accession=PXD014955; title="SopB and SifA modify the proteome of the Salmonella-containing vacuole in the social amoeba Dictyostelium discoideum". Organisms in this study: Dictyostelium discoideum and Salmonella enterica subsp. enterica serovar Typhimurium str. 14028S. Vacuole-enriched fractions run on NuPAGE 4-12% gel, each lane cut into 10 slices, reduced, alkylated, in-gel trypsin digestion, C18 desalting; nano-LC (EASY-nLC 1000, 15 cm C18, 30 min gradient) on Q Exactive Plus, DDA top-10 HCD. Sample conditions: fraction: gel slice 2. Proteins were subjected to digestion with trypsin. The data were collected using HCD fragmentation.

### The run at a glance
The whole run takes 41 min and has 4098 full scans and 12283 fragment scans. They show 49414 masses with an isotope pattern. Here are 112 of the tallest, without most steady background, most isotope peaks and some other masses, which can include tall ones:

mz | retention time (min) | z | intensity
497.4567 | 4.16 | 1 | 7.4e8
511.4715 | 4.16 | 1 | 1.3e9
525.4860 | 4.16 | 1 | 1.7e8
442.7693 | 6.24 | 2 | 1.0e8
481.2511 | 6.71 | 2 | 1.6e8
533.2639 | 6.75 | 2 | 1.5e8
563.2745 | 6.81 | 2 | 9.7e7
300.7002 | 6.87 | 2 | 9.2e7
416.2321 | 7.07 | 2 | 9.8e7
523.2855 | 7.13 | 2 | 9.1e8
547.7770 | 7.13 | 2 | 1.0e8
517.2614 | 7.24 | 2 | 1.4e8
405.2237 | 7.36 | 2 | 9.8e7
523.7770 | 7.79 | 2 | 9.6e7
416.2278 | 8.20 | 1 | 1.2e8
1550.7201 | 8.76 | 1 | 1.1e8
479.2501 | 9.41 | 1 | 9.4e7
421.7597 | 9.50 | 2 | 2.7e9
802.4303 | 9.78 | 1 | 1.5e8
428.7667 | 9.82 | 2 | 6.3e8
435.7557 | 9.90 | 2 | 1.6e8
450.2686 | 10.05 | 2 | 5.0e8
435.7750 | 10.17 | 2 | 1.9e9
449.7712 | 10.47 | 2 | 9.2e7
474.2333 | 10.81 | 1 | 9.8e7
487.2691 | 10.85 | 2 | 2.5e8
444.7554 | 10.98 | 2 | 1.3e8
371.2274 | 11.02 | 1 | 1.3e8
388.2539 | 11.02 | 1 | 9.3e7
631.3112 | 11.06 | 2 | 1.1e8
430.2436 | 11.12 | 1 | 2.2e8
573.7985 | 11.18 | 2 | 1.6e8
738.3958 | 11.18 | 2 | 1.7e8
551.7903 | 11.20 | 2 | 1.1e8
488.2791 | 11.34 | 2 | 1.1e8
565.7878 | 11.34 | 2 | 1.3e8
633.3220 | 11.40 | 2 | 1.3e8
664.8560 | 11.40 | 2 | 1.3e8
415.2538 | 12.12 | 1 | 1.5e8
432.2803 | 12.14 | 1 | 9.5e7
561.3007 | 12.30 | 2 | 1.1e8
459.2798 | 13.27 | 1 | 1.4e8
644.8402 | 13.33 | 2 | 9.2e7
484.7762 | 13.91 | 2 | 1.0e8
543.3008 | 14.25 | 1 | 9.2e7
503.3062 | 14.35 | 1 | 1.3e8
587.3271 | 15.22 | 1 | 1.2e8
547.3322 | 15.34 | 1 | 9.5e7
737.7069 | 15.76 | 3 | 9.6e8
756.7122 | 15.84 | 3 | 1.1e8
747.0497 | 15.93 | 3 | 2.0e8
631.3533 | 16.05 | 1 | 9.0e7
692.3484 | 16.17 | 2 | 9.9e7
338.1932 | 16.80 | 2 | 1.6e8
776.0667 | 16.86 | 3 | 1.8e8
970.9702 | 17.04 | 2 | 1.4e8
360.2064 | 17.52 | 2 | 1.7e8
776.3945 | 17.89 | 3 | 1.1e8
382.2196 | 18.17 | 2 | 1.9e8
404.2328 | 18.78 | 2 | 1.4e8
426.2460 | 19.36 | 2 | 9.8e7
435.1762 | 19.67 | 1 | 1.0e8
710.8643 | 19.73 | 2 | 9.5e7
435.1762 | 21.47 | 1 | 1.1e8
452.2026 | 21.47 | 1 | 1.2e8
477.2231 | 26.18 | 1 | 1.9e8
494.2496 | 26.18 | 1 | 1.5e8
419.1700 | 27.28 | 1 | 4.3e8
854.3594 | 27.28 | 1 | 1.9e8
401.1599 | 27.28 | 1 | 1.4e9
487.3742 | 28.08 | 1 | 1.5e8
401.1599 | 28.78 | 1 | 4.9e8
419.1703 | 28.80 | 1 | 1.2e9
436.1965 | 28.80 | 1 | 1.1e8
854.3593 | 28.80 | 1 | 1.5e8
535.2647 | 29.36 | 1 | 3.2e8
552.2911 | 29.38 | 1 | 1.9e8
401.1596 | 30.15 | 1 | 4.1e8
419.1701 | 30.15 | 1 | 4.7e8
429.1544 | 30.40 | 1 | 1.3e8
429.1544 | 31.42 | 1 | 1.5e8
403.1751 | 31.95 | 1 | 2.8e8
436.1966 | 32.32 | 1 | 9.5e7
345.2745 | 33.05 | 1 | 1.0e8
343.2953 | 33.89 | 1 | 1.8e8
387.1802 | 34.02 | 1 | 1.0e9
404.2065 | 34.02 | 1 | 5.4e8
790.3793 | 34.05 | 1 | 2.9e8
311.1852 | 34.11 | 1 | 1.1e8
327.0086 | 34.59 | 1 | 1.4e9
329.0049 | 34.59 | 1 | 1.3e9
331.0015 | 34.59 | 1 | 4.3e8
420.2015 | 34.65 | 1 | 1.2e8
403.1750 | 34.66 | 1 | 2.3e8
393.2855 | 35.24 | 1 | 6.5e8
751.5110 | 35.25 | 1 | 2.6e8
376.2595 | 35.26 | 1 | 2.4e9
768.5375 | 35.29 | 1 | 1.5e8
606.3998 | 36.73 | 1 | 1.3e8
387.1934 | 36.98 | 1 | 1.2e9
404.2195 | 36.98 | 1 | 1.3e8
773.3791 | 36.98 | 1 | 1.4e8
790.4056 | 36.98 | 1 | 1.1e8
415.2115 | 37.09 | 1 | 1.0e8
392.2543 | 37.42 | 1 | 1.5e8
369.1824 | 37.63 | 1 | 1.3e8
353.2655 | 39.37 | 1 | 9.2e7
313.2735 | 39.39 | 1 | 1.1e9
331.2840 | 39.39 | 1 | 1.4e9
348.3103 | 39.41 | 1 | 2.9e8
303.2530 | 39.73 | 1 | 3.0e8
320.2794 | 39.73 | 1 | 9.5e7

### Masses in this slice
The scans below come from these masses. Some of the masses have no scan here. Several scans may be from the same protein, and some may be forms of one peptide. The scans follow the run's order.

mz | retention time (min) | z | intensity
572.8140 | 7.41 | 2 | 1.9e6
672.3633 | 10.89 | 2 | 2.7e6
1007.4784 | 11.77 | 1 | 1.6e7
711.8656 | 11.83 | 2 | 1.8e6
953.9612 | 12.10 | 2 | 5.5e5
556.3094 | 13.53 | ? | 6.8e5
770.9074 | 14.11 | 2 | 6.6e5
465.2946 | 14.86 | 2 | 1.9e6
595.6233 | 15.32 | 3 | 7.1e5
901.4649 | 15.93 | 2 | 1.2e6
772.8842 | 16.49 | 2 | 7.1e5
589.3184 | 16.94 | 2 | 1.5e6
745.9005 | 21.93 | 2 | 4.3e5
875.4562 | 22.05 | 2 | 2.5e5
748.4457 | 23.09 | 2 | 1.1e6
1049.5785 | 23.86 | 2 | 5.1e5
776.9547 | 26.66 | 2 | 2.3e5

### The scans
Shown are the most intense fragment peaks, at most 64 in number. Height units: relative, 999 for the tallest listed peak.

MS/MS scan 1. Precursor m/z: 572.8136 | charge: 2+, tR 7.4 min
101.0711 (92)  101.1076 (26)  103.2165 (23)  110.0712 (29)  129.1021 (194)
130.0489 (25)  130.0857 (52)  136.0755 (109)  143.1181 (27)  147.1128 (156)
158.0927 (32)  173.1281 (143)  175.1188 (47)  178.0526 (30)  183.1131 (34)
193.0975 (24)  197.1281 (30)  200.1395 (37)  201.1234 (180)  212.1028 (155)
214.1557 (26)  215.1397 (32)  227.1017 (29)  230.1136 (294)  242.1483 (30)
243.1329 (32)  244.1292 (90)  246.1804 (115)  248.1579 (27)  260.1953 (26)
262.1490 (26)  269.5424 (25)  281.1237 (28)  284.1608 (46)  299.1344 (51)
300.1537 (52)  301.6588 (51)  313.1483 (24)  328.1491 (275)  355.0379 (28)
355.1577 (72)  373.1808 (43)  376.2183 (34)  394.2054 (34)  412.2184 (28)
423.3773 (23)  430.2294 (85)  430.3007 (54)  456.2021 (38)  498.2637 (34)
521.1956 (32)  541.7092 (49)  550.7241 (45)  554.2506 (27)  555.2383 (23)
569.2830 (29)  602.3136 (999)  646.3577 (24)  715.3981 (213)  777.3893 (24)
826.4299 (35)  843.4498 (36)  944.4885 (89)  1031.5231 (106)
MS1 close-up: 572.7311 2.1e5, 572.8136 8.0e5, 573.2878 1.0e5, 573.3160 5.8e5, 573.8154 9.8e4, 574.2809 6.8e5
Best match: ISTQIPEQTK
Conf.: 99%
Source protein: 1-phosphatidylinositol 4-kinase (DDB_G0277537, Q54ZN9)
Fragment matches:
101.0711 (92)(immonium Q)  101.1076 (26)(immonium K)  103.2165 (23)(none)  110.0712 (29)(none)  129.1021 (194)(y1-H2O)
130.0489 (25)(none)  130.0857 (52)(y1-NH3)  136.0755 (109)(none)  143.1181 (27)(none)  147.1128 (156)(y1)
158.0927 (32)(none)  173.1281 (143)(a2)  175.1188 (47)(none)  178.0526 (30)(none)  183.1131 (34)(b2-H2O)
193.0975 (24)(none)  197.1281 (30)(none)  200.1395 (37)(none)  201.1234 (180)(b2)  212.1028 (155)(TQ-H2O internal)
214.1557 (26)(QI-CO internal)  215.1397 (32)(none)  227.1017 (29)(PE internal)  230.1136 (294)(TQ internal)  242.1483 (30)(QI internal)
243.1329 (32)(none)  244.1292 (90)(none)  246.1804 (115)(none)  248.1579 (27)(y2)  260.1953 (26)(none)
262.1490 (26)(none)  269.5424 (25)(none)  281.1237 (28)(none)  284.1608 (46)(b3-H2O)  299.1344 (51)(none)
300.1537 (52)(none)  301.6588 (51)(y5^2)  313.1483 (24)(none)  328.1491 (275)(none)  355.0379 (28)(none)
355.1577 (72)(PEQ internal)  373.1808 (43)(none)  376.2183 (34)(y3)  394.2054 (34)(none)  412.2184 (28)(b4-H2O)
423.3773 (23)(none)  430.2294 (85)(b4)  430.3007 (54)(none)  456.2021 (38)(none)  498.2637 (34)(none)
521.1956 (32)(none)  541.7092 (49)(none)  550.7241 (45)(none)  554.2506 (27)(none)  555.2383 (23)(none)
569.2830 (29)(none)  602.3136 (999)(y5)  646.3577 (24)(none)  715.3981 (213)(y6)  777.3893 (24)(none)
826.4299 (35)(y7-NH3)  843.4498 (36)(y7)  944.4885 (89)(none)  1031.5231 (106)(y9)

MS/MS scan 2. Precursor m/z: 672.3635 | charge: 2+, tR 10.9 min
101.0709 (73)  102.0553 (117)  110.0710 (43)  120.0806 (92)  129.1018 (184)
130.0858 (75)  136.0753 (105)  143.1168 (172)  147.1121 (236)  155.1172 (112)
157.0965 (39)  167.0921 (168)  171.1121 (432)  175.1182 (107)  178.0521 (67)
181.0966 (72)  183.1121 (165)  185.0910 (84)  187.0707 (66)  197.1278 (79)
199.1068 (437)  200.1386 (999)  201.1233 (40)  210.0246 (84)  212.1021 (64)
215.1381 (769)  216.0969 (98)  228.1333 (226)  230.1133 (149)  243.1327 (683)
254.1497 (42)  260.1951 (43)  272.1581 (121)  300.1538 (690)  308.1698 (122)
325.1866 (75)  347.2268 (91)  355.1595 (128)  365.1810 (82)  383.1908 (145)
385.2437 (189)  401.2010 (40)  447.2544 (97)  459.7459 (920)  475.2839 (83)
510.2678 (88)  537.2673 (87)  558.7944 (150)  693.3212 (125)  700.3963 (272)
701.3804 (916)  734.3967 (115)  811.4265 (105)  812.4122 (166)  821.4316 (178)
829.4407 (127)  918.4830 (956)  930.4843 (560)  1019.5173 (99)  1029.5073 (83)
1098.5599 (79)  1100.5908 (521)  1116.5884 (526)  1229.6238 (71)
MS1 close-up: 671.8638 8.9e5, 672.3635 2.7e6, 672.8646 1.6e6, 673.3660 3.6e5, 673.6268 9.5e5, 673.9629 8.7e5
Best match: NLPTPSSSISNVK
Conf.: 99%
Source protein: 1-phosphatidylinositol 4-kinase (DDB_G0277537, Q54ZN9)
Fragment matches:
101.0709 (73)(none)  102.0553 (117)(none)  110.0710 (43)(none)  120.0806 (92)(none)  129.1018 (184)(y1-H2O)
130.0858 (75)(y1-NH3)  136.0753 (105)(none)  143.1168 (172)(none)  147.1121 (236)(y1)  155.1172 (112)(none)
157.0965 (39)(none)  167.0921 (168)(none)  171.1121 (432)(none)  175.1182 (107)(none)  178.0521 (67)(none)
181.0966 (72)(none)  183.1121 (165)(none)  185.0910 (84)(none)  187.0707 (66)(none)  197.1278 (79)(none)
199.1068 (437)(none)  200.1386 (999)(a2)  201.1233 (40)(none)  210.0246 (84)(none)  212.1021 (64)(none)
215.1381 (769)(none)  216.0969 (98)(none)  228.1333 (226)(b2)  230.1133 (149)(none)  243.1327 (683)(none)
254.1497 (42)(none)  260.1951 (43)(none)  272.1581 (121)(none)  300.1538 (690)(none)  308.1698 (122)(none)
325.1866 (75)(b3)  347.2268 (91)(none)  355.1595 (128)(none)  365.1810 (82)(none)  383.1908 (145)(PTPS internal)
385.2437 (189)(none)  401.2010 (40)(none)  447.2544 (97)(y4)  459.7459 (920)(y9^2)  475.2839 (83)(none)
510.2678 (88)(y10^2)  537.2673 (87)(none)  558.7944 (150)(y11^2)  693.3212 (125)(none)  700.3963 (272)(none)
701.3804 (916)(none)  734.3967 (115)(y7)  811.4265 (105)(none)  812.4122 (166)(none)  821.4316 (178)(y8)
829.4407 (127)(none)  918.4830 (956)(y9)  930.4843 (560)(none)  1019.5173 (99)(y10)  1029.5073 (83)(none)
1098.5599 (79)(none)  1100.5908 (521)(none)  1116.5884 (526)(y11)  1229.6238 (71)(none)
Probably mixed in: IEGLTQPQQSIK/2 at m/z 671.37, with b2 (243.1327); y2 (260.1951); b3 (300.1538); y3 (347.2268); y4 (475.2839); y6 (700.3963)

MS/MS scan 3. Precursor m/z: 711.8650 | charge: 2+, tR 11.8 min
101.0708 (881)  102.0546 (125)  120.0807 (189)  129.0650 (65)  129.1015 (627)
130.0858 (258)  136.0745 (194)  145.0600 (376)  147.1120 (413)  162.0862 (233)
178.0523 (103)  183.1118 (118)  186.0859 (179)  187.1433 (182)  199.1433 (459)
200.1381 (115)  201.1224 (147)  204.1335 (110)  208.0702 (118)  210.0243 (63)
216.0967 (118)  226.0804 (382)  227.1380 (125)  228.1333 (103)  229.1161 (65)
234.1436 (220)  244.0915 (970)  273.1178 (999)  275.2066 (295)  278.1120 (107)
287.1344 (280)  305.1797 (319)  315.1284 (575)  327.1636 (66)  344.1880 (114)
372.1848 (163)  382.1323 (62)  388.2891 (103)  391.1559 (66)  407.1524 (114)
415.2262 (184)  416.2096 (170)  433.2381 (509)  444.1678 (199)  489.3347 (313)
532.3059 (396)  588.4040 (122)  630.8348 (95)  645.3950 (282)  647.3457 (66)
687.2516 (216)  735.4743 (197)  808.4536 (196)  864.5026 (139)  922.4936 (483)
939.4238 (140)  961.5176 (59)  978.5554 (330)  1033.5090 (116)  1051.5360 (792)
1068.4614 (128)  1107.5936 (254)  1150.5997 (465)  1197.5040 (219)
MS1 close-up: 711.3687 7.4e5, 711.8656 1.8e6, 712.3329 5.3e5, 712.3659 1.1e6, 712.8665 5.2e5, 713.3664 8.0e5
Best match: SGQVENYLVQASK
Conf.: 99%
Source protein: 1-phosphatidylinositol 4-kinase (DDB_G0277537, Q54ZN9)
Fragment matches:
101.0708 (881)(immonium Q)  102.0546 (125)(immonium E)  120.0807 (189)(none)  129.0650 (65)(none)  129.1015 (627)(y1-H2O)
130.0858 (258)(y1-NH3)  136.0745 (194)(immonium Y)  145.0600 (376)(b2)  147.1120 (413)(y1)  162.0862 (233)(none)
178.0523 (103)(none)  183.1118 (118)(none)  186.0859 (179)(GQ internal)  187.1433 (182)(none)  199.1433 (459)(none)
200.1381 (115)(QV-CO internal)  201.1224 (147)(VE-CO internal)  204.1335 (110)(none)  208.0702 (118)(none)  210.0243 (63)(none)
216.0967 (118)(EN-CO internal)  226.0804 (382)(EN-H2O internal)  227.1380 (125)(none)  228.1333 (103)(QV internal)  229.1161 (65)(VE internal)
234.1436 (220)(y2)  244.0915 (970)(EN internal)  273.1178 (999)(b3)  275.2066 (295)(none)  278.1120 (107)(NY internal)
287.1344 (280)(QAS internal)  305.1797 (319)(y3)  315.1284 (575)(none)  327.1636 (66)(none)  344.1880 (114)(a4)
372.1848 (163)(b4)  382.1323 (62)(none)  388.2891 (103)(none)  391.1559 (66)(none)  407.1524 (114)(ENY internal)
415.2262 (184)(y4-H2O)  416.2096 (170)(y4-NH3)  433.2381 (509)(y4)  444.1678 (199)(none)  489.3347 (313)(none)
532.3059 (396)(y5)  588.4040 (122)(none)  630.8348 (95)(y11-H2O^2)  645.3950 (282)(y6)  647.3457 (66)(none)
687.2516 (216)(none)  735.4743 (197)(none)  808.4536 (196)(y7)  864.5026 (139)(none)  922.4936 (483)(y8)
939.4238 (140)(none)  961.5176 (59)(none)  978.5554 (330)(none)  1033.5090 (116)(none)  1051.5360 (792)(y9)
1068.4614 (128)(none)  1107.5936 (254)(none)  1150.5997 (465)(y10)  1197.5040 (219)(none)

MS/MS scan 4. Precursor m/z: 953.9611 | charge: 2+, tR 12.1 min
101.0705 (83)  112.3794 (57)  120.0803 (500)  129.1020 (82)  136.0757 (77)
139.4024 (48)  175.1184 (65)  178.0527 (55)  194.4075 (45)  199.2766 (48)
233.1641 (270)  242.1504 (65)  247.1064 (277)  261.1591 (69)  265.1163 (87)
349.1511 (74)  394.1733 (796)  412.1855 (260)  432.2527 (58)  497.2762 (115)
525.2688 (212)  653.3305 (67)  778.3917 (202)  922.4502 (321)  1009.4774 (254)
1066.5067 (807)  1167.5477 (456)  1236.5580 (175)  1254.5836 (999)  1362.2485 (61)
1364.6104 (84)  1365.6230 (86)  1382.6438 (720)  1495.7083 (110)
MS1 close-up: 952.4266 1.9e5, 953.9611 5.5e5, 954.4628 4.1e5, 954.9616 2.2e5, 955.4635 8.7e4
Best match: YTFIQSTGSGSGSTTGSLR
Conf.: 99%
Source protein: 1-phosphatidylinositol 4-kinase (DDB_G0277537, Q54ZN9)
Fragment matches:
101.0705 (83)(immonium Q)  112.3794 (57)(none)  120.0803 (500)(immonium F)  129.1020 (82)(none)  136.0757 (77)(immonium Y)
139.4024 (48)(none)  175.1184 (65)(y1)  178.0527 (55)(none)  194.4075 (45)(none)  199.2766 (48)(none)
233.1641 (270)(FI-CO internal)  242.1504 (65)(IQ internal)  247.1064 (277)(b2-H2O)  261.1591 (69)(FI internal)  265.1163 (87)(b2)
349.1511 (74)(none)  394.1733 (796)(b3-H2O)  412.1855 (260)(b3)  432.2527 (58)(y4)  497.2762 (115)(a4)
525.2688 (212)(b4)  653.3305 (67)(b5)  778.3917 (202)(y8)  922.4502 (321)(y10)  1009.4774 (254)(y11)
1066.5067 (807)(y12)  1167.5477 (456)(y13)  1236.5580 (175)(y14-H2O)  1254.5836 (999)(y14)  1362.2485 (61)(none)
1364.6104 (84)(y15-H2O)  1365.6230 (86)(y15-NH3)  1382.6438 (720)(y15)  1495.7083 (110)(y16)

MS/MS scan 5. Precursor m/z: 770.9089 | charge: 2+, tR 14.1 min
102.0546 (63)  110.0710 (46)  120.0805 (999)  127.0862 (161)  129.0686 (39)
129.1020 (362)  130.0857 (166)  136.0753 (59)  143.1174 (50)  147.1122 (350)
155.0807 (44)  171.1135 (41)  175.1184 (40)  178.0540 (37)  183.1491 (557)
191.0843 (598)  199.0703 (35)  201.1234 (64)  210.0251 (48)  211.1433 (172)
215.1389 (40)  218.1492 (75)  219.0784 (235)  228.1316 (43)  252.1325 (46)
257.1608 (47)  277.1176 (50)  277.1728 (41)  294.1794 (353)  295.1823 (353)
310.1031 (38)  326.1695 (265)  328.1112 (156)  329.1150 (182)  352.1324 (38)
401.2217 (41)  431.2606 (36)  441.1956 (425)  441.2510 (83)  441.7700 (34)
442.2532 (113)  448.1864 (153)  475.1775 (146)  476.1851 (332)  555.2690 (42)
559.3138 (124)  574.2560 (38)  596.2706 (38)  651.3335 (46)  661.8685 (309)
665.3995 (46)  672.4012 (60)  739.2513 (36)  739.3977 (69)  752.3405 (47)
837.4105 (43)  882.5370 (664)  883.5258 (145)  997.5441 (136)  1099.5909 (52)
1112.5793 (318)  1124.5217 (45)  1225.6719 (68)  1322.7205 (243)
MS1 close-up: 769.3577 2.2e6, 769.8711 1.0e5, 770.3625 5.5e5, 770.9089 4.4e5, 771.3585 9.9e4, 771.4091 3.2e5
Best match: M(ox)APIDDPIIQNVAK
Conf.: 99%
Source protein: 1-phosphatidylinositol 4-kinase (DDB_G0277537, Q54ZN9)
Fragment matches:
102.0546 (63)(none)  110.0710 (46)(none)  120.0805 (999)(none)  127.0862 (161)(none)  129.0686 (39)(none)
129.1020 (362)(y1-H2O)  130.0857 (166)(y1-NH3)  136.0753 (59)(none)  143.1174 (50)(none)  147.1122 (350)(y1)
155.0807 (44)(b2-CH4SO)  171.1135 (41)(none)  175.1184 (40)(none)  178.0540 (37)(none)  183.1491 (557)(none)
191.0843 (598)(a2)  199.0703 (35)(none)  201.1234 (64)(y2-NH3)  210.0251 (48)(none)  211.1433 (172)(none)
215.1389 (40)(none)  218.1492 (75)(y2)  219.0784 (235)(b2)  228.1316 (43)(none)  252.1325 (46)(b3-CH4SO)
257.1608 (47)(none)  277.1176 (50)(none)  277.1728 (41)(none)  294.1794 (353)(none)  295.1823 (353)(none)
310.1031 (38)(none)  326.1695 (265)(PID internal)  328.1112 (156)(DDP internal)  329.1150 (182)(none)  352.1324 (38)(none)
401.2217 (41)(none)  431.2606 (36)(y4)  441.1956 (425)(PIDD internal)  441.2510 (83)(none)  441.7700 (34)(y8^2)
442.2532 (113)(none)  448.1864 (153)(none)  475.1775 (146)(none)  476.1851 (332)(none)  555.2690 (42)(none)
559.3138 (124)(y5)  574.2560 (38)(none)  596.2706 (38)(none)  651.3335 (46)(PIDDPI internal)  661.8685 (309)(y12^2)
665.3995 (46)(PIIQNV internal)  672.4012 (60)(y6)  739.2513 (36)(none)  739.3977 (69)(none)  752.3405 (47)(none)
837.4105 (43)(none)  882.5370 (664)(y8)  883.5258 (145)(none)  997.5441 (136)(none)  1099.5909 (52)(none)
1112.5793 (318)(y10)  1124.5217 (45)(none)  1225.6719 (68)(y11)  1322.7205 (243)(y12)

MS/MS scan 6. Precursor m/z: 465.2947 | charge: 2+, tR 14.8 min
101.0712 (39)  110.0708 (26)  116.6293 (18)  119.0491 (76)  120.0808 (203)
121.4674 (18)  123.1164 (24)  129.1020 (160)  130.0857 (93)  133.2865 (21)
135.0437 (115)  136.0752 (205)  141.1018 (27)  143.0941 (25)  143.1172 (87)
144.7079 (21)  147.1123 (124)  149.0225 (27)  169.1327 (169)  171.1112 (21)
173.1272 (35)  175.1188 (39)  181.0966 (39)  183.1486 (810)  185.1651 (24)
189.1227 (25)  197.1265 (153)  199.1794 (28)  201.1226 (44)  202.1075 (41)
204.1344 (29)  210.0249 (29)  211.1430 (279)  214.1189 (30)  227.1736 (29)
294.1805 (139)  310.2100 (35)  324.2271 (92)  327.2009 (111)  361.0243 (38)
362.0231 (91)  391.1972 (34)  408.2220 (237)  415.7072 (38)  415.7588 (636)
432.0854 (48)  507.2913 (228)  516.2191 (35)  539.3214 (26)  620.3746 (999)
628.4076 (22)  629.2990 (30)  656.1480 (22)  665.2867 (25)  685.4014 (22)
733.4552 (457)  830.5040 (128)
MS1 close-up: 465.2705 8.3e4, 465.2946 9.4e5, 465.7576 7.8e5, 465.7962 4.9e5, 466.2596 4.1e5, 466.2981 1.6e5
Best match: VPILVNFK
Conf.: 99%
Source protein: 1-phosphatidylinositol 4-kinase (DDB_G0277537, Q54ZN9)
Fragment matches:
101.0712 (39)(none)  110.0708 (26)(none)  116.6293 (18)(none)  119.0491 (76)(none)  120.0808 (203)(immonium F)
121.4674 (18)(none)  123.1164 (24)(none)  129.1020 (160)(y1-H2O)  130.0857 (93)(y1-NH3)  133.2865 (21)(none)
135.0437 (115)(none)  136.0752 (205)(none)  141.1018 (27)(none)  143.0941 (25)(none)  143.1172 (87)(none)
144.7079 (21)(none)  147.1123 (124)(y1)  149.0225 (27)(none)  169.1327 (169)(a2)  171.1112 (21)(none)
173.1272 (35)(none)  175.1188 (39)(none)  181.0966 (39)(none)  183.1486 (810)(PI-CO internal)  185.1651 (24)(none)
189.1227 (25)(none)  197.1265 (153)(b2)  199.1794 (28)(IL-CO internal)  201.1226 (44)(none)  202.1075 (41)(none)
204.1344 (29)(none)  210.0249 (29)(none)  211.1430 (279)(PI internal)  214.1189 (30)(VN internal)  227.1736 (29)(IL internal)
294.1805 (139)(y2)  310.2100 (35)(b3)  324.2271 (92)(PIL internal)  327.2009 (111)(LVN internal)  361.0243 (38)(none)
362.0231 (91)(none)  391.1972 (34)(y3-NH3)  408.2220 (237)(y3)  415.7072 (38)(none)  415.7588 (636)(y7^2)
432.0854 (48)(none)  507.2913 (228)(y4)  516.2191 (35)(none)  539.3214 (26)(none)  620.3746 (999)(y5)
628.4076 (22)(none)  629.2990 (30)(none)  656.1480 (22)(none)  665.2867 (25)(none)  685.4014 (22)(none)
733.4552 (457)(y6)  830.5040 (128)(y7)

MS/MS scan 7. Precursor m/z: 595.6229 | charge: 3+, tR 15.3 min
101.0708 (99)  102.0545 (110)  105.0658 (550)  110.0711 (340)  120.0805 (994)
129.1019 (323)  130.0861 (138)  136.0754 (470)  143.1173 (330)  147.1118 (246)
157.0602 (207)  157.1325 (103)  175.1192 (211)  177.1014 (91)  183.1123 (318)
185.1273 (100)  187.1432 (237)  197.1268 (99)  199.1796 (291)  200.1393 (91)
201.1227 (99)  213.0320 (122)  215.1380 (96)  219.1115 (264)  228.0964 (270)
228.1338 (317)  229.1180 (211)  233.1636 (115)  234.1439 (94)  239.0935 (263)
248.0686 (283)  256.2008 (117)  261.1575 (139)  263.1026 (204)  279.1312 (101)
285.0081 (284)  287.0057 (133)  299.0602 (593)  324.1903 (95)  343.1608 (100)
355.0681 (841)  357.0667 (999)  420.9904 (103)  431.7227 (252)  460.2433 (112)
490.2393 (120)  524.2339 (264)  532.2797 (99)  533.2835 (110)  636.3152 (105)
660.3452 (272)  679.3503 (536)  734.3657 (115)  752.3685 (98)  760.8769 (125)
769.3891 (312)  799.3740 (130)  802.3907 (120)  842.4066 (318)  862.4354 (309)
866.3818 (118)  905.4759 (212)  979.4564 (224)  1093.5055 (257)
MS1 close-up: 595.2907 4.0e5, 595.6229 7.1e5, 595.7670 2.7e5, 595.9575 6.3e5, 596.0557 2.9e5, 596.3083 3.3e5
Best match: SC(cam)AFLINHYFGSNVR
Conf.: 99%
Source protein: 1-phosphatidylinositol 4-kinase (DDB_G0277537, Q54ZN9)
Fragment matches:
101.0708 (99)(none)  102.0545 (110)(none)  105.0658 (550)(none)  110.0711 (340)(immonium H)  120.0805 (994)(immonium F)
129.1019 (323)(none)  130.0861 (138)(none)  136.0754 (470)(immonium Y)  143.1173 (330)(none)  147.1118 (246)(none)
157.0602 (207)(none)  157.1325 (103)(none)  175.1192 (211)(y1)  177.1014 (91)(none)  183.1123 (318)(none)
185.1273 (100)(none)  187.1432 (237)(none)  197.1268 (99)(none)  199.1796 (291)(none)  200.1393 (91)(none)
201.1227 (99)(none)  213.0320 (122)(none)  215.1380 (96)(none)  219.1115 (264)(none)  228.0964 (270)(none)
228.1338 (317)(none)  229.1180 (211)(none)  233.1636 (115)(none)  234.1439 (94)(none)  239.0935 (263)(none)
248.0686 (283)(b2)  256.2008 (117)(none)  261.1575 (139)(none)  263.1026 (204)(none)  279.1312 (101)(none)
285.0081 (284)(none)  287.0057 (133)(none)  299.0602 (593)(none)  324.1903 (95)(none)  343.1608 (100)(none)
355.0681 (841)(none)  357.0667 (999)(none)  420.9904 (103)(none)  431.7227 (252)(none)  460.2433 (112)(none)
490.2393 (120)(y8^2)  524.2339 (264)(none)  532.2797 (99)(y5)  533.2835 (110)(none)  636.3152 (105)(none)
660.3452 (272)(y11^2)  679.3503 (536)(y6)  734.3657 (115)(none)  752.3685 (98)(none)  760.8769 (125)(y13-NH3^2)
769.3891 (312)(y13^2)  799.3740 (130)(none)  802.3907 (120)(none)  842.4066 (318)(y7)  862.4354 (309)(none)
866.3818 (118)(none)  905.4759 (212)(none)  979.4564 (224)(y8)  1093.5055 (257)(y9)

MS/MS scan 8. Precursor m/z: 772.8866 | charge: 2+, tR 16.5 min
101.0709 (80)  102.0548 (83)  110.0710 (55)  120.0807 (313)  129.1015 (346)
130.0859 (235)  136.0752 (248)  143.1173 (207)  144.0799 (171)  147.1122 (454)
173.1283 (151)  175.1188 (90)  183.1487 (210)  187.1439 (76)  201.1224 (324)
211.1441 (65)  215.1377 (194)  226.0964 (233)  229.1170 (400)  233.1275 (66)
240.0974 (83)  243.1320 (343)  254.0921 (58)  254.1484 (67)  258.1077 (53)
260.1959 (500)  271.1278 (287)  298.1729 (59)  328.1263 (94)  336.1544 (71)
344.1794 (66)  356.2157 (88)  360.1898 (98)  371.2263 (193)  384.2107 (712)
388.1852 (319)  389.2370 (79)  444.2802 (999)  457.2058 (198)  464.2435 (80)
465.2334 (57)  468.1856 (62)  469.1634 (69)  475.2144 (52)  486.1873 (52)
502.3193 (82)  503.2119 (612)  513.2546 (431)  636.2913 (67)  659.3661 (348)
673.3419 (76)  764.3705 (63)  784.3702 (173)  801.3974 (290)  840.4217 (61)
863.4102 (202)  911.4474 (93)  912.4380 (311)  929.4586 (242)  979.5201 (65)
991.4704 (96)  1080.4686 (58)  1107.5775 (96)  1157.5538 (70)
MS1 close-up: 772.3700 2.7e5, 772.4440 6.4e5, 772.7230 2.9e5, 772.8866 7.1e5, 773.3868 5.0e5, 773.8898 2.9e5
Best match: (pyro)-QYIDIQQNDPSIK
Conf.: 90%
Source protein: 1-phosphatidylinositol 4-kinase (DDB_G0277537, Q54ZN9)
Fragment matches:
101.0709 (80)(immonium Q)  102.0548 (83)(none)  110.0710 (55)(none)  120.0807 (313)(none)  129.1015 (346)(y1-H2O)
130.0859 (235)(y1-NH3)  136.0752 (248)(immonium Y)  143.1173 (207)(none)  144.0799 (171)(none)  147.1122 (454)(y1)
173.1283 (151)(none)  175.1188 (90)(none)  183.1487 (210)(none)  187.1439 (76)(none)  201.1224 (324)(none)
211.1441 (65)(none)  215.1377 (194)(none)  226.0964 (233)(none)  229.1170 (400)(none)  233.1275 (66)(none)
240.0974 (83)(none)  243.1320 (343)(none)  254.0921 (58)(none)  254.1484 (67)(none)  258.1077 (53)(none)
260.1959 (500)(y2)  271.1278 (287)(none)  298.1729 (59)(PSI internal)  328.1263 (94)(none)  336.1544 (71)(none)
344.1794 (66)(none)  356.2157 (88)(none)  360.1898 (98)(a3)  371.2263 (193)(none)  384.2107 (712)(none)
388.1852 (319)(b3)  389.2370 (79)(none)  444.2802 (999)(y4)  457.2058 (198)(none)  464.2435 (80)(none)
465.2334 (57)(y8^2)  468.1856 (62)(none)  469.1634 (69)(none)  475.2144 (52)(a4)  486.1873 (52)(b4-NH3)
502.3193 (82)(none)  503.2119 (612)(b4)  513.2546 (431)(none)  636.2913 (67)(none)  659.3661 (348)(none)
673.3419 (76)(none)  764.3705 (63)(parent-NH3^2)  784.3702 (173)(none)  801.3974 (290)(none)  840.4217 (61)(none)
863.4102 (202)(none)  911.4474 (93)(y8-H2O)  912.4380 (311)(y8-NH3)  929.4586 (242)(y8)  979.5201 (65)(none)
991.4704 (96)(none)  1080.4686 (58)(none)  1107.5775 (96)(none)  1157.5538 (70)(none)

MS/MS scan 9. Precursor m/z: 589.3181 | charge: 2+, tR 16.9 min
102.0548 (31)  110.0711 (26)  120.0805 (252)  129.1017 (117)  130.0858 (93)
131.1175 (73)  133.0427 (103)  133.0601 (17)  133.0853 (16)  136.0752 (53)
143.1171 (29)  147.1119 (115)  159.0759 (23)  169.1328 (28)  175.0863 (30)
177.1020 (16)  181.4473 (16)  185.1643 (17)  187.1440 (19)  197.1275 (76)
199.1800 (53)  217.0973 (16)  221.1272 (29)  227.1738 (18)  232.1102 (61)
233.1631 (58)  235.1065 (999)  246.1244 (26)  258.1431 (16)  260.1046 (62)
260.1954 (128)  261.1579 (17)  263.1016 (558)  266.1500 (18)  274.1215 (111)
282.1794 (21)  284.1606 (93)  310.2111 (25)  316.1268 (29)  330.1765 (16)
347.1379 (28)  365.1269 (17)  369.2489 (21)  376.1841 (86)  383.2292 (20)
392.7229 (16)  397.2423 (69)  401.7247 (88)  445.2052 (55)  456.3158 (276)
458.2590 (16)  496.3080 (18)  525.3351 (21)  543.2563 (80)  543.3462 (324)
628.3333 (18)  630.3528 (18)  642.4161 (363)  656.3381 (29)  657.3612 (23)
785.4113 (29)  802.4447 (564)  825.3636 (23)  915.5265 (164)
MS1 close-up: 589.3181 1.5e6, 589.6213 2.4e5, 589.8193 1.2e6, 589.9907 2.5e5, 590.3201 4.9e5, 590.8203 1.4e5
Best match: DFLC(cam)VSPVIK
Conf.: 99%
Source protein: 1-phosphatidylinositol 4-kinase (DDB_G0277537, Q54ZN9)
Fragment matches:
102.0548 (31)(none)  110.0711 (26)(none)  120.0805 (252)(immonium F)  129.1017 (117)(y1-H2O)  130.0858 (93)(y1-NH3)
131.1175 (73)(none)  133.0427 (103)(immonium C(cam))  133.0601 (17)(none)  133.0853 (16)(none)  136.0752 (53)(none)
143.1171 (29)(none)  147.1119 (115)(y1)  159.0759 (23)(none)  169.1328 (28)(PV-CO internal)  175.0863 (30)(none)
177.1020 (16)(none)  181.4473 (16)(none)  185.1643 (17)(none)  187.1440 (19)(none)  197.1275 (76)(PV internal)
199.1800 (53)(none)  217.0973 (16)(none)  221.1272 (29)(none)  227.1738 (18)(none)  232.1102 (61)(C(cam)V-CO internal)
233.1631 (58)(FL-CO internal)  235.1065 (999)(a2)  246.1244 (26)(LC(cam)-CO internal)  258.1431 (16)(none)  260.1046 (62)(C(cam)V internal)
260.1954 (128)(y2)  261.1579 (17)(FL internal)  263.1016 (558)(b2)  266.1500 (18)(VSP-H2O internal)  274.1215 (111)(LC(cam) internal)
282.1794 (21)(none)  284.1606 (93)(VSP internal)  310.2111 (25)(PVI internal)  316.1268 (29)(none)  330.1765 (16)(none)
347.1379 (28)(C(cam)VS internal)  365.1269 (17)(none)  369.2489 (21)(none)  376.1841 (86)(b3)  383.2292 (20)(VSPV internal)
392.7229 (16)(y7-H2O^2)  397.2423 (69)(SPVI internal)  401.7247 (88)(y7^2)  445.2052 (55)(none)  456.3158 (276)(y4)
458.2590 (16)(none)  496.3080 (18)(none)  525.3351 (21)(y5-H2O)  543.2563 (80)(none)  543.3462 (324)(y5)
628.3333 (18)(none)  630.3528 (18)(none)  642.4161 (363)(y6)  656.3381 (29)(none)  657.3612 (23)(none)
785.4113 (29)(y7-NH3)  802.4447 (564)(y7)  825.3636 (23)(none)  915.5265 (164)(y8)

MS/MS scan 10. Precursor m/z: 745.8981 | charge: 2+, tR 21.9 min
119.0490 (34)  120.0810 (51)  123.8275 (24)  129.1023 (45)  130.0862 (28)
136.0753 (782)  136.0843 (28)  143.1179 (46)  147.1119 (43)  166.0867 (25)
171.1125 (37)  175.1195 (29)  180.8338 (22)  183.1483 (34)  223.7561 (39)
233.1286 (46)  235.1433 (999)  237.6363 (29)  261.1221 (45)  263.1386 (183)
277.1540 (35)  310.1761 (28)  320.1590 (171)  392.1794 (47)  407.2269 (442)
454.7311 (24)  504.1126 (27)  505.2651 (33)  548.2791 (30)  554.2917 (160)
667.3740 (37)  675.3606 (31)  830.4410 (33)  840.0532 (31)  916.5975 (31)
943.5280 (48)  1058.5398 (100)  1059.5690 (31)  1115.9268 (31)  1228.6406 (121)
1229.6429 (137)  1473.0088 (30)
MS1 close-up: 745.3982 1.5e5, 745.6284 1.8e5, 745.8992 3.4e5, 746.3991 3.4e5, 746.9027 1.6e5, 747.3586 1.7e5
Best match: YVGLDLYLFPYK
Conf.: 99%
Source protein: 1-phosphatidylinositol 4-kinase (DDB_G0277537, Q54ZN9)
Fragment matches:
119.0490 (34)(none)  120.0810 (51)(immonium F)  123.8275 (24)(none)  129.1023 (45)(y1-H2O)  130.0862 (28)(y1-NH3)
136.0753 (782)(immonium Y)  136.0843 (28)(none)  143.1179 (46)(GL-CO internal)  147.1119 (43)(y1)  166.0867 (25)(none)
171.1125 (37)(GL internal)  175.1195 (29)(none)  180.8338 (22)(none)  183.1483 (34)(none)  223.7561 (39)(none)
233.1286 (46)(PY-CO internal)  235.1433 (999)(a2)  237.6363 (29)(none)  261.1221 (45)(PY internal)  263.1386 (183)(b2)
277.1540 (35)(LY internal)  310.1761 (28)(y2)  320.1590 (171)(b3)  392.1794 (47)(DLY internal)  407.2269 (442)(y3)
454.7311 (24)(none)  504.1126 (27)(none)  505.2651 (33)(LDLY internal)  548.2791 (30)(b5)  554.2917 (160)(y4)
667.3740 (37)(y5)  675.3606 (31)(none)  830.4410 (33)(y6)  840.0532 (31)(none)  916.5975 (31)(none)
943.5280 (48)(y7)  1058.5398 (100)(y8)  1059.5690 (31)(none)  1115.9268 (31)(none)  1228.6406 (121)(y10)
1229.6429 (137)(y10+i)  1473.0088 (30)(none)

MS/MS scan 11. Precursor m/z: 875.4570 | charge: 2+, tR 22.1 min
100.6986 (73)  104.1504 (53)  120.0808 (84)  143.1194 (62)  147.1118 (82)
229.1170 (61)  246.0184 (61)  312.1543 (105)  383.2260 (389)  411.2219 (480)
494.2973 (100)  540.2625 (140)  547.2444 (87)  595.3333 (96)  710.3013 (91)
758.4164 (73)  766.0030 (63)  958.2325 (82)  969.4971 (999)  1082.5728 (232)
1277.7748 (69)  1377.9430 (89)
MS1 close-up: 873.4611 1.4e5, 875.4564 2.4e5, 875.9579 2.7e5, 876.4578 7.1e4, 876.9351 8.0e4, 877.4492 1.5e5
Best match: (pyro)-QSLVEQLPNYTAYIK
Conf.: 99%
Source protein: 1-phosphatidylinositol 4-kinase (DDB_G0277537, Q54ZN9)
Fragment matches:
100.6986 (73)(none)  104.1504 (53)(none)  120.0808 (84)(none)  143.1194 (62)(none)  147.1118 (82)(y1)
229.1170 (61)(VE internal)  246.0184 (61)(none)  312.1543 (105)(b3)  383.2260 (389)(a4)  411.2219 (480)(b4)
494.2973 (100)(y4)  540.2625 (140)(b5)  547.2444 (87)(PNYTA internal)  595.3333 (96)(y5)  710.3013 (91)(none)
758.4164 (73)(y6)  766.0030 (63)(none)  958.2325 (82)(none)  969.4971 (999)(y8)  1082.5728 (232)(y9)
1277.7748 (69)(none)  1377.9430 (89)(none)

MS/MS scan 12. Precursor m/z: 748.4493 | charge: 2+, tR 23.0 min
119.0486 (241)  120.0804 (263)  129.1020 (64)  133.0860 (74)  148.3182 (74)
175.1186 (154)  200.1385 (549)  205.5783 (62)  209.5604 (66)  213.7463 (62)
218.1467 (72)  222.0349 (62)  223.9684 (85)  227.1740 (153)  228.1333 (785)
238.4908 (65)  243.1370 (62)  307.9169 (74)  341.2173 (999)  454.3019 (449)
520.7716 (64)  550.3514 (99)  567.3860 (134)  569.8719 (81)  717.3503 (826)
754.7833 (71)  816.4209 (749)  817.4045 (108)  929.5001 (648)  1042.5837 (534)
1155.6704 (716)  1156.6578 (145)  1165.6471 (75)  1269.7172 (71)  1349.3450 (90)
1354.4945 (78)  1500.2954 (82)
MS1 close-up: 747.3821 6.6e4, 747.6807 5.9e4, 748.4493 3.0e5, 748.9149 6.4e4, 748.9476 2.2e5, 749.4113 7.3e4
Best match: NLILLLVGNELER
Conf.: 99%
Source protein: 1-phosphatidylinositol 4-kinase (DDB_G0277537, Q54ZN9)
Fragment matches:
119.0486 (241)(none)  120.0804 (263)(none)  129.1020 (64)(none)  133.0860 (74)(none)  148.3182 (74)(none)
175.1186 (154)(y1)  200.1385 (549)(a2)  205.5783 (62)(none)  209.5604 (66)(none)  213.7463 (62)(none)
218.1467 (72)(none)  222.0349 (62)(none)  223.9684 (85)(none)  227.1740 (153)(LI internal)  228.1333 (785)(b2)
238.4908 (65)(none)  243.1370 (62)(none)  307.9169 (74)(none)  341.2173 (999)(b3)  454.3019 (449)(b4)
520.7716 (64)(none)  550.3514 (99)(none)  567.3860 (134)(b5)  569.8719 (81)(none)  717.3503 (826)(y6)
754.7833 (71)(none)  816.4209 (749)(y7)  817.4045 (108)(none)  929.5001 (648)(y8)  1042.5837 (534)(y9)
1155.6704 (716)(y10)  1156.6578 (145)(none)  1165.6471 (75)(none)  1269.7172 (71)(none)  1349.3450 (90)(none)
1354.4945 (78)(none)  1500.2954 (82)(none)

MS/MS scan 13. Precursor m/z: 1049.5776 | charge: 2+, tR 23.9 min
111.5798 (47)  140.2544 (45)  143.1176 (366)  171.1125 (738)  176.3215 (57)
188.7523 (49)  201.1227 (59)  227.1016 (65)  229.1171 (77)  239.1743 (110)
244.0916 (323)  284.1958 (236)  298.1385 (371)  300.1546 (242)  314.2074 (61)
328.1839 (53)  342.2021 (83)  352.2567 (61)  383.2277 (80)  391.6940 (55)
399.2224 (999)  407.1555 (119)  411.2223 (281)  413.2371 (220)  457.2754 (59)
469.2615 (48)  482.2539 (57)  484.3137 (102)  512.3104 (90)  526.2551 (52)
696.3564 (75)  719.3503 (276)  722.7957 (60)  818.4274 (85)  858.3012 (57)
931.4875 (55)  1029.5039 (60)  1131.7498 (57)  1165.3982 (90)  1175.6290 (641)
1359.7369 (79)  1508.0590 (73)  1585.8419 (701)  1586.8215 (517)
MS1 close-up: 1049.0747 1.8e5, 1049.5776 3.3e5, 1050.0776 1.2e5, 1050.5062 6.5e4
Best match: AVLDIPEALPFLVTEENVK selected as M+1
Conf.: 90%
Source protein: 1-phosphatidylinositol 4-kinase (DDB_G0277537, Q54ZN9)
Fragment matches:
111.5798 (47)(none)  140.2544 (45)(none)  143.1176 (366)(a2)  171.1125 (738)(b2)  176.3215 (57)(none)
188.7523 (49)(none)  201.1227 (59)(VT internal)  227.1016 (65)(PE internal)  229.1171 (77)(LD internal)  239.1743 (110)(none)
244.0916 (323)(EN internal)  284.1958 (236)(b3)  298.1385 (371)(PEA internal)  300.1546 (242)(none)  314.2074 (61)(LVT internal)
328.1839 (53)(VLD internal)  342.2021 (83)(LDI internal)  352.2567 (61)(none)  383.2277 (80)(none)  391.6940 (55)(none)
399.2224 (999)(b4)  407.1555 (119)(none)  411.2223 (281)(IPEA internal)  413.2371 (220)(none)  457.2754 (59)(none)
469.2615 (48)(none)  482.2539 (57)(none)  484.3137 (102)(a5)  512.3104 (90)(b5)  526.2551 (52)(none)
696.3564 (75)(none)  719.3503 (276)(y6)  722.7957 (60)(none)  818.4274 (85)(y7)  858.3012 (57)(none)
931.4875 (55)(none)  1029.5039 (60)(none)  1131.7498 (57)(none)  1165.3982 (90)(none)  1175.6290 (641)(y10)
1359.7369 (79)(y12)  1508.0590 (73)(none)  1585.8419 (701)(y14)  1586.8215 (517)(none)

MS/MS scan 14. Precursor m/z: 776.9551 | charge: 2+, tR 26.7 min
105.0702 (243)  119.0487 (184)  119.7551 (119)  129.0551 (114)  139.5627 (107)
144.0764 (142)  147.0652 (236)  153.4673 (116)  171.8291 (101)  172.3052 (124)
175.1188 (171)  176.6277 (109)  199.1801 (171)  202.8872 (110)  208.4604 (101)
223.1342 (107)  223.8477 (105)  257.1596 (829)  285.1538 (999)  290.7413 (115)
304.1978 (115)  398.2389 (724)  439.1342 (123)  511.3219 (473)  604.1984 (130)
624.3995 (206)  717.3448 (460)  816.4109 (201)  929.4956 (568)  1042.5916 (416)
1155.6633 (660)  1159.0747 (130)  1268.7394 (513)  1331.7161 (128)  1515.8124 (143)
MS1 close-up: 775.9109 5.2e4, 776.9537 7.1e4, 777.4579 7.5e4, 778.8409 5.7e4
Relative to scan 12, this peptide measures about 57.01 Da heavier. Shared peaks include that scan's y1, y6, y7, y8, y9 and y10. Moved by the same mass: that scan's b3 to 398.2389, b4 to 511.3219, b5 to 624.3995.
Best match: (cam)-NLILLLVGNELER
Conf.: 70%
Alternative assignments: anything else (30%)
Source protein: 1-phosphatidylinositol 4-kinase (DDB_G0277537, Q54ZN9), if the peptide is right
Fragment matches:
105.0702 (243)(none)  119.0487 (184)(none)  119.7551 (119)(none)  129.0551 (114)(none)  139.5627 (107)(none)
144.0764 (142)(a1)  147.0652 (236)(none)  153.4673 (116)(none)  171.8291 (101)(none)  172.3052 (124)(none)
175.1188 (171)(y1)  176.6277 (109)(none)  199.1801 (171)(none)  202.8872 (110)(none)  208.4604 (101)(none)
223.1342 (107)(none)  223.8477 (105)(none)  257.1596 (829)(a2)  285.1538 (999)(b2)  290.7413 (115)(none)
304.1978 (115)(none)  398.2389 (724)(b3)  439.1342 (123)(none)  511.3219 (473)(b4)  604.1984 (130)(none)
624.3995 (206)(b5)  717.3448 (460)(y6)  816.4109 (201)(y7)  929.4956 (568)(y8)  1042.5916 (416)(y9)
1155.6633 (660)(y10)  1159.0747 (130)(none)  1268.7394 (513)(y11)  1331.7161 (128)(none)  1515.8124 (143)(none)

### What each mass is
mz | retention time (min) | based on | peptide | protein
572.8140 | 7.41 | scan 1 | ISTQIPEQTK | 1-phosphatidylinositol 4-kinase (Q54ZN9)
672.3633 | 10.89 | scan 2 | NLPTPSSSISNVK | 1-phosphatidylinositol 4-kinase (Q54ZN9)
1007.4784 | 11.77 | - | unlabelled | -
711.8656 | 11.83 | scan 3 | SGQVENYLVQASK | 1-phosphatidylinositol 4-kinase (Q54ZN9)
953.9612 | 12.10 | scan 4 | YTFIQSTGSGSGSTTGSLR | 1-phosphatidylinositol 4-kinase (Q54ZN9)
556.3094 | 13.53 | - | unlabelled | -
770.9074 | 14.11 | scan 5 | M(ox)APIDDPIIQNVAK | 1-phosphatidylinositol 4-kinase (Q54ZN9)
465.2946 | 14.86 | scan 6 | VPILVNFK | 1-phosphatidylinositol 4-kinase (Q54ZN9)
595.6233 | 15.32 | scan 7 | SC(cam)AFLINHYFGSNVR | 1-phosphatidylinositol 4-kinase (Q54ZN9)
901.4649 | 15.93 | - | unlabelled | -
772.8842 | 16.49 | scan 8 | (pyro)-QYIDIQQNDPSIK | 1-phosphatidylinositol 4-kinase (Q54ZN9)
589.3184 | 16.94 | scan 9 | DFLC(cam)VSPVIK | 1-phosphatidylinositol 4-kinase (Q54ZN9)
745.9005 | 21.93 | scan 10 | YVGLDLYLFPYK | 1-phosphatidylinositol 4-kinase (Q54ZN9)
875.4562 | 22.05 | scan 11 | (pyro)-QSLVEQLPNYTAYIK | 1-phosphatidylinositol 4-kinase (Q54ZN9)
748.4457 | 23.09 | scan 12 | NLILLLVGNELER | 1-phosphatidylinositol 4-kinase (Q54ZN9)
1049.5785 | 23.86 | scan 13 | AVLDIPEALPFLVTEENVK selected as M+1 | 1-phosphatidylinositol 4-kinase (Q54ZN9)
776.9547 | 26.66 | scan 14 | (cam)-NLILLLVGNELER (uncertain) | 1-phosphatidylinositol 4-kinase (Q54ZN9), if the peptide is right

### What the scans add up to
- Scans 1, 2, 3, 4, 5, 6, 7, 8, 9, 10, 11, 12 and 13: 13 peptides of 1-phosphatidylinositol 4-kinase (DDB_G0277537, Q54ZN9). These scans cover residues 91-103, 419-428, 826-840, 1203-1217, 1496-1514, 1740-1752, 1763-1772, 1827-1845, 1911-1923, 1948-1961, 2054-2061, 2066-2078 and 2227-2238 of its 2460 residues. Scan 14 may belong here too.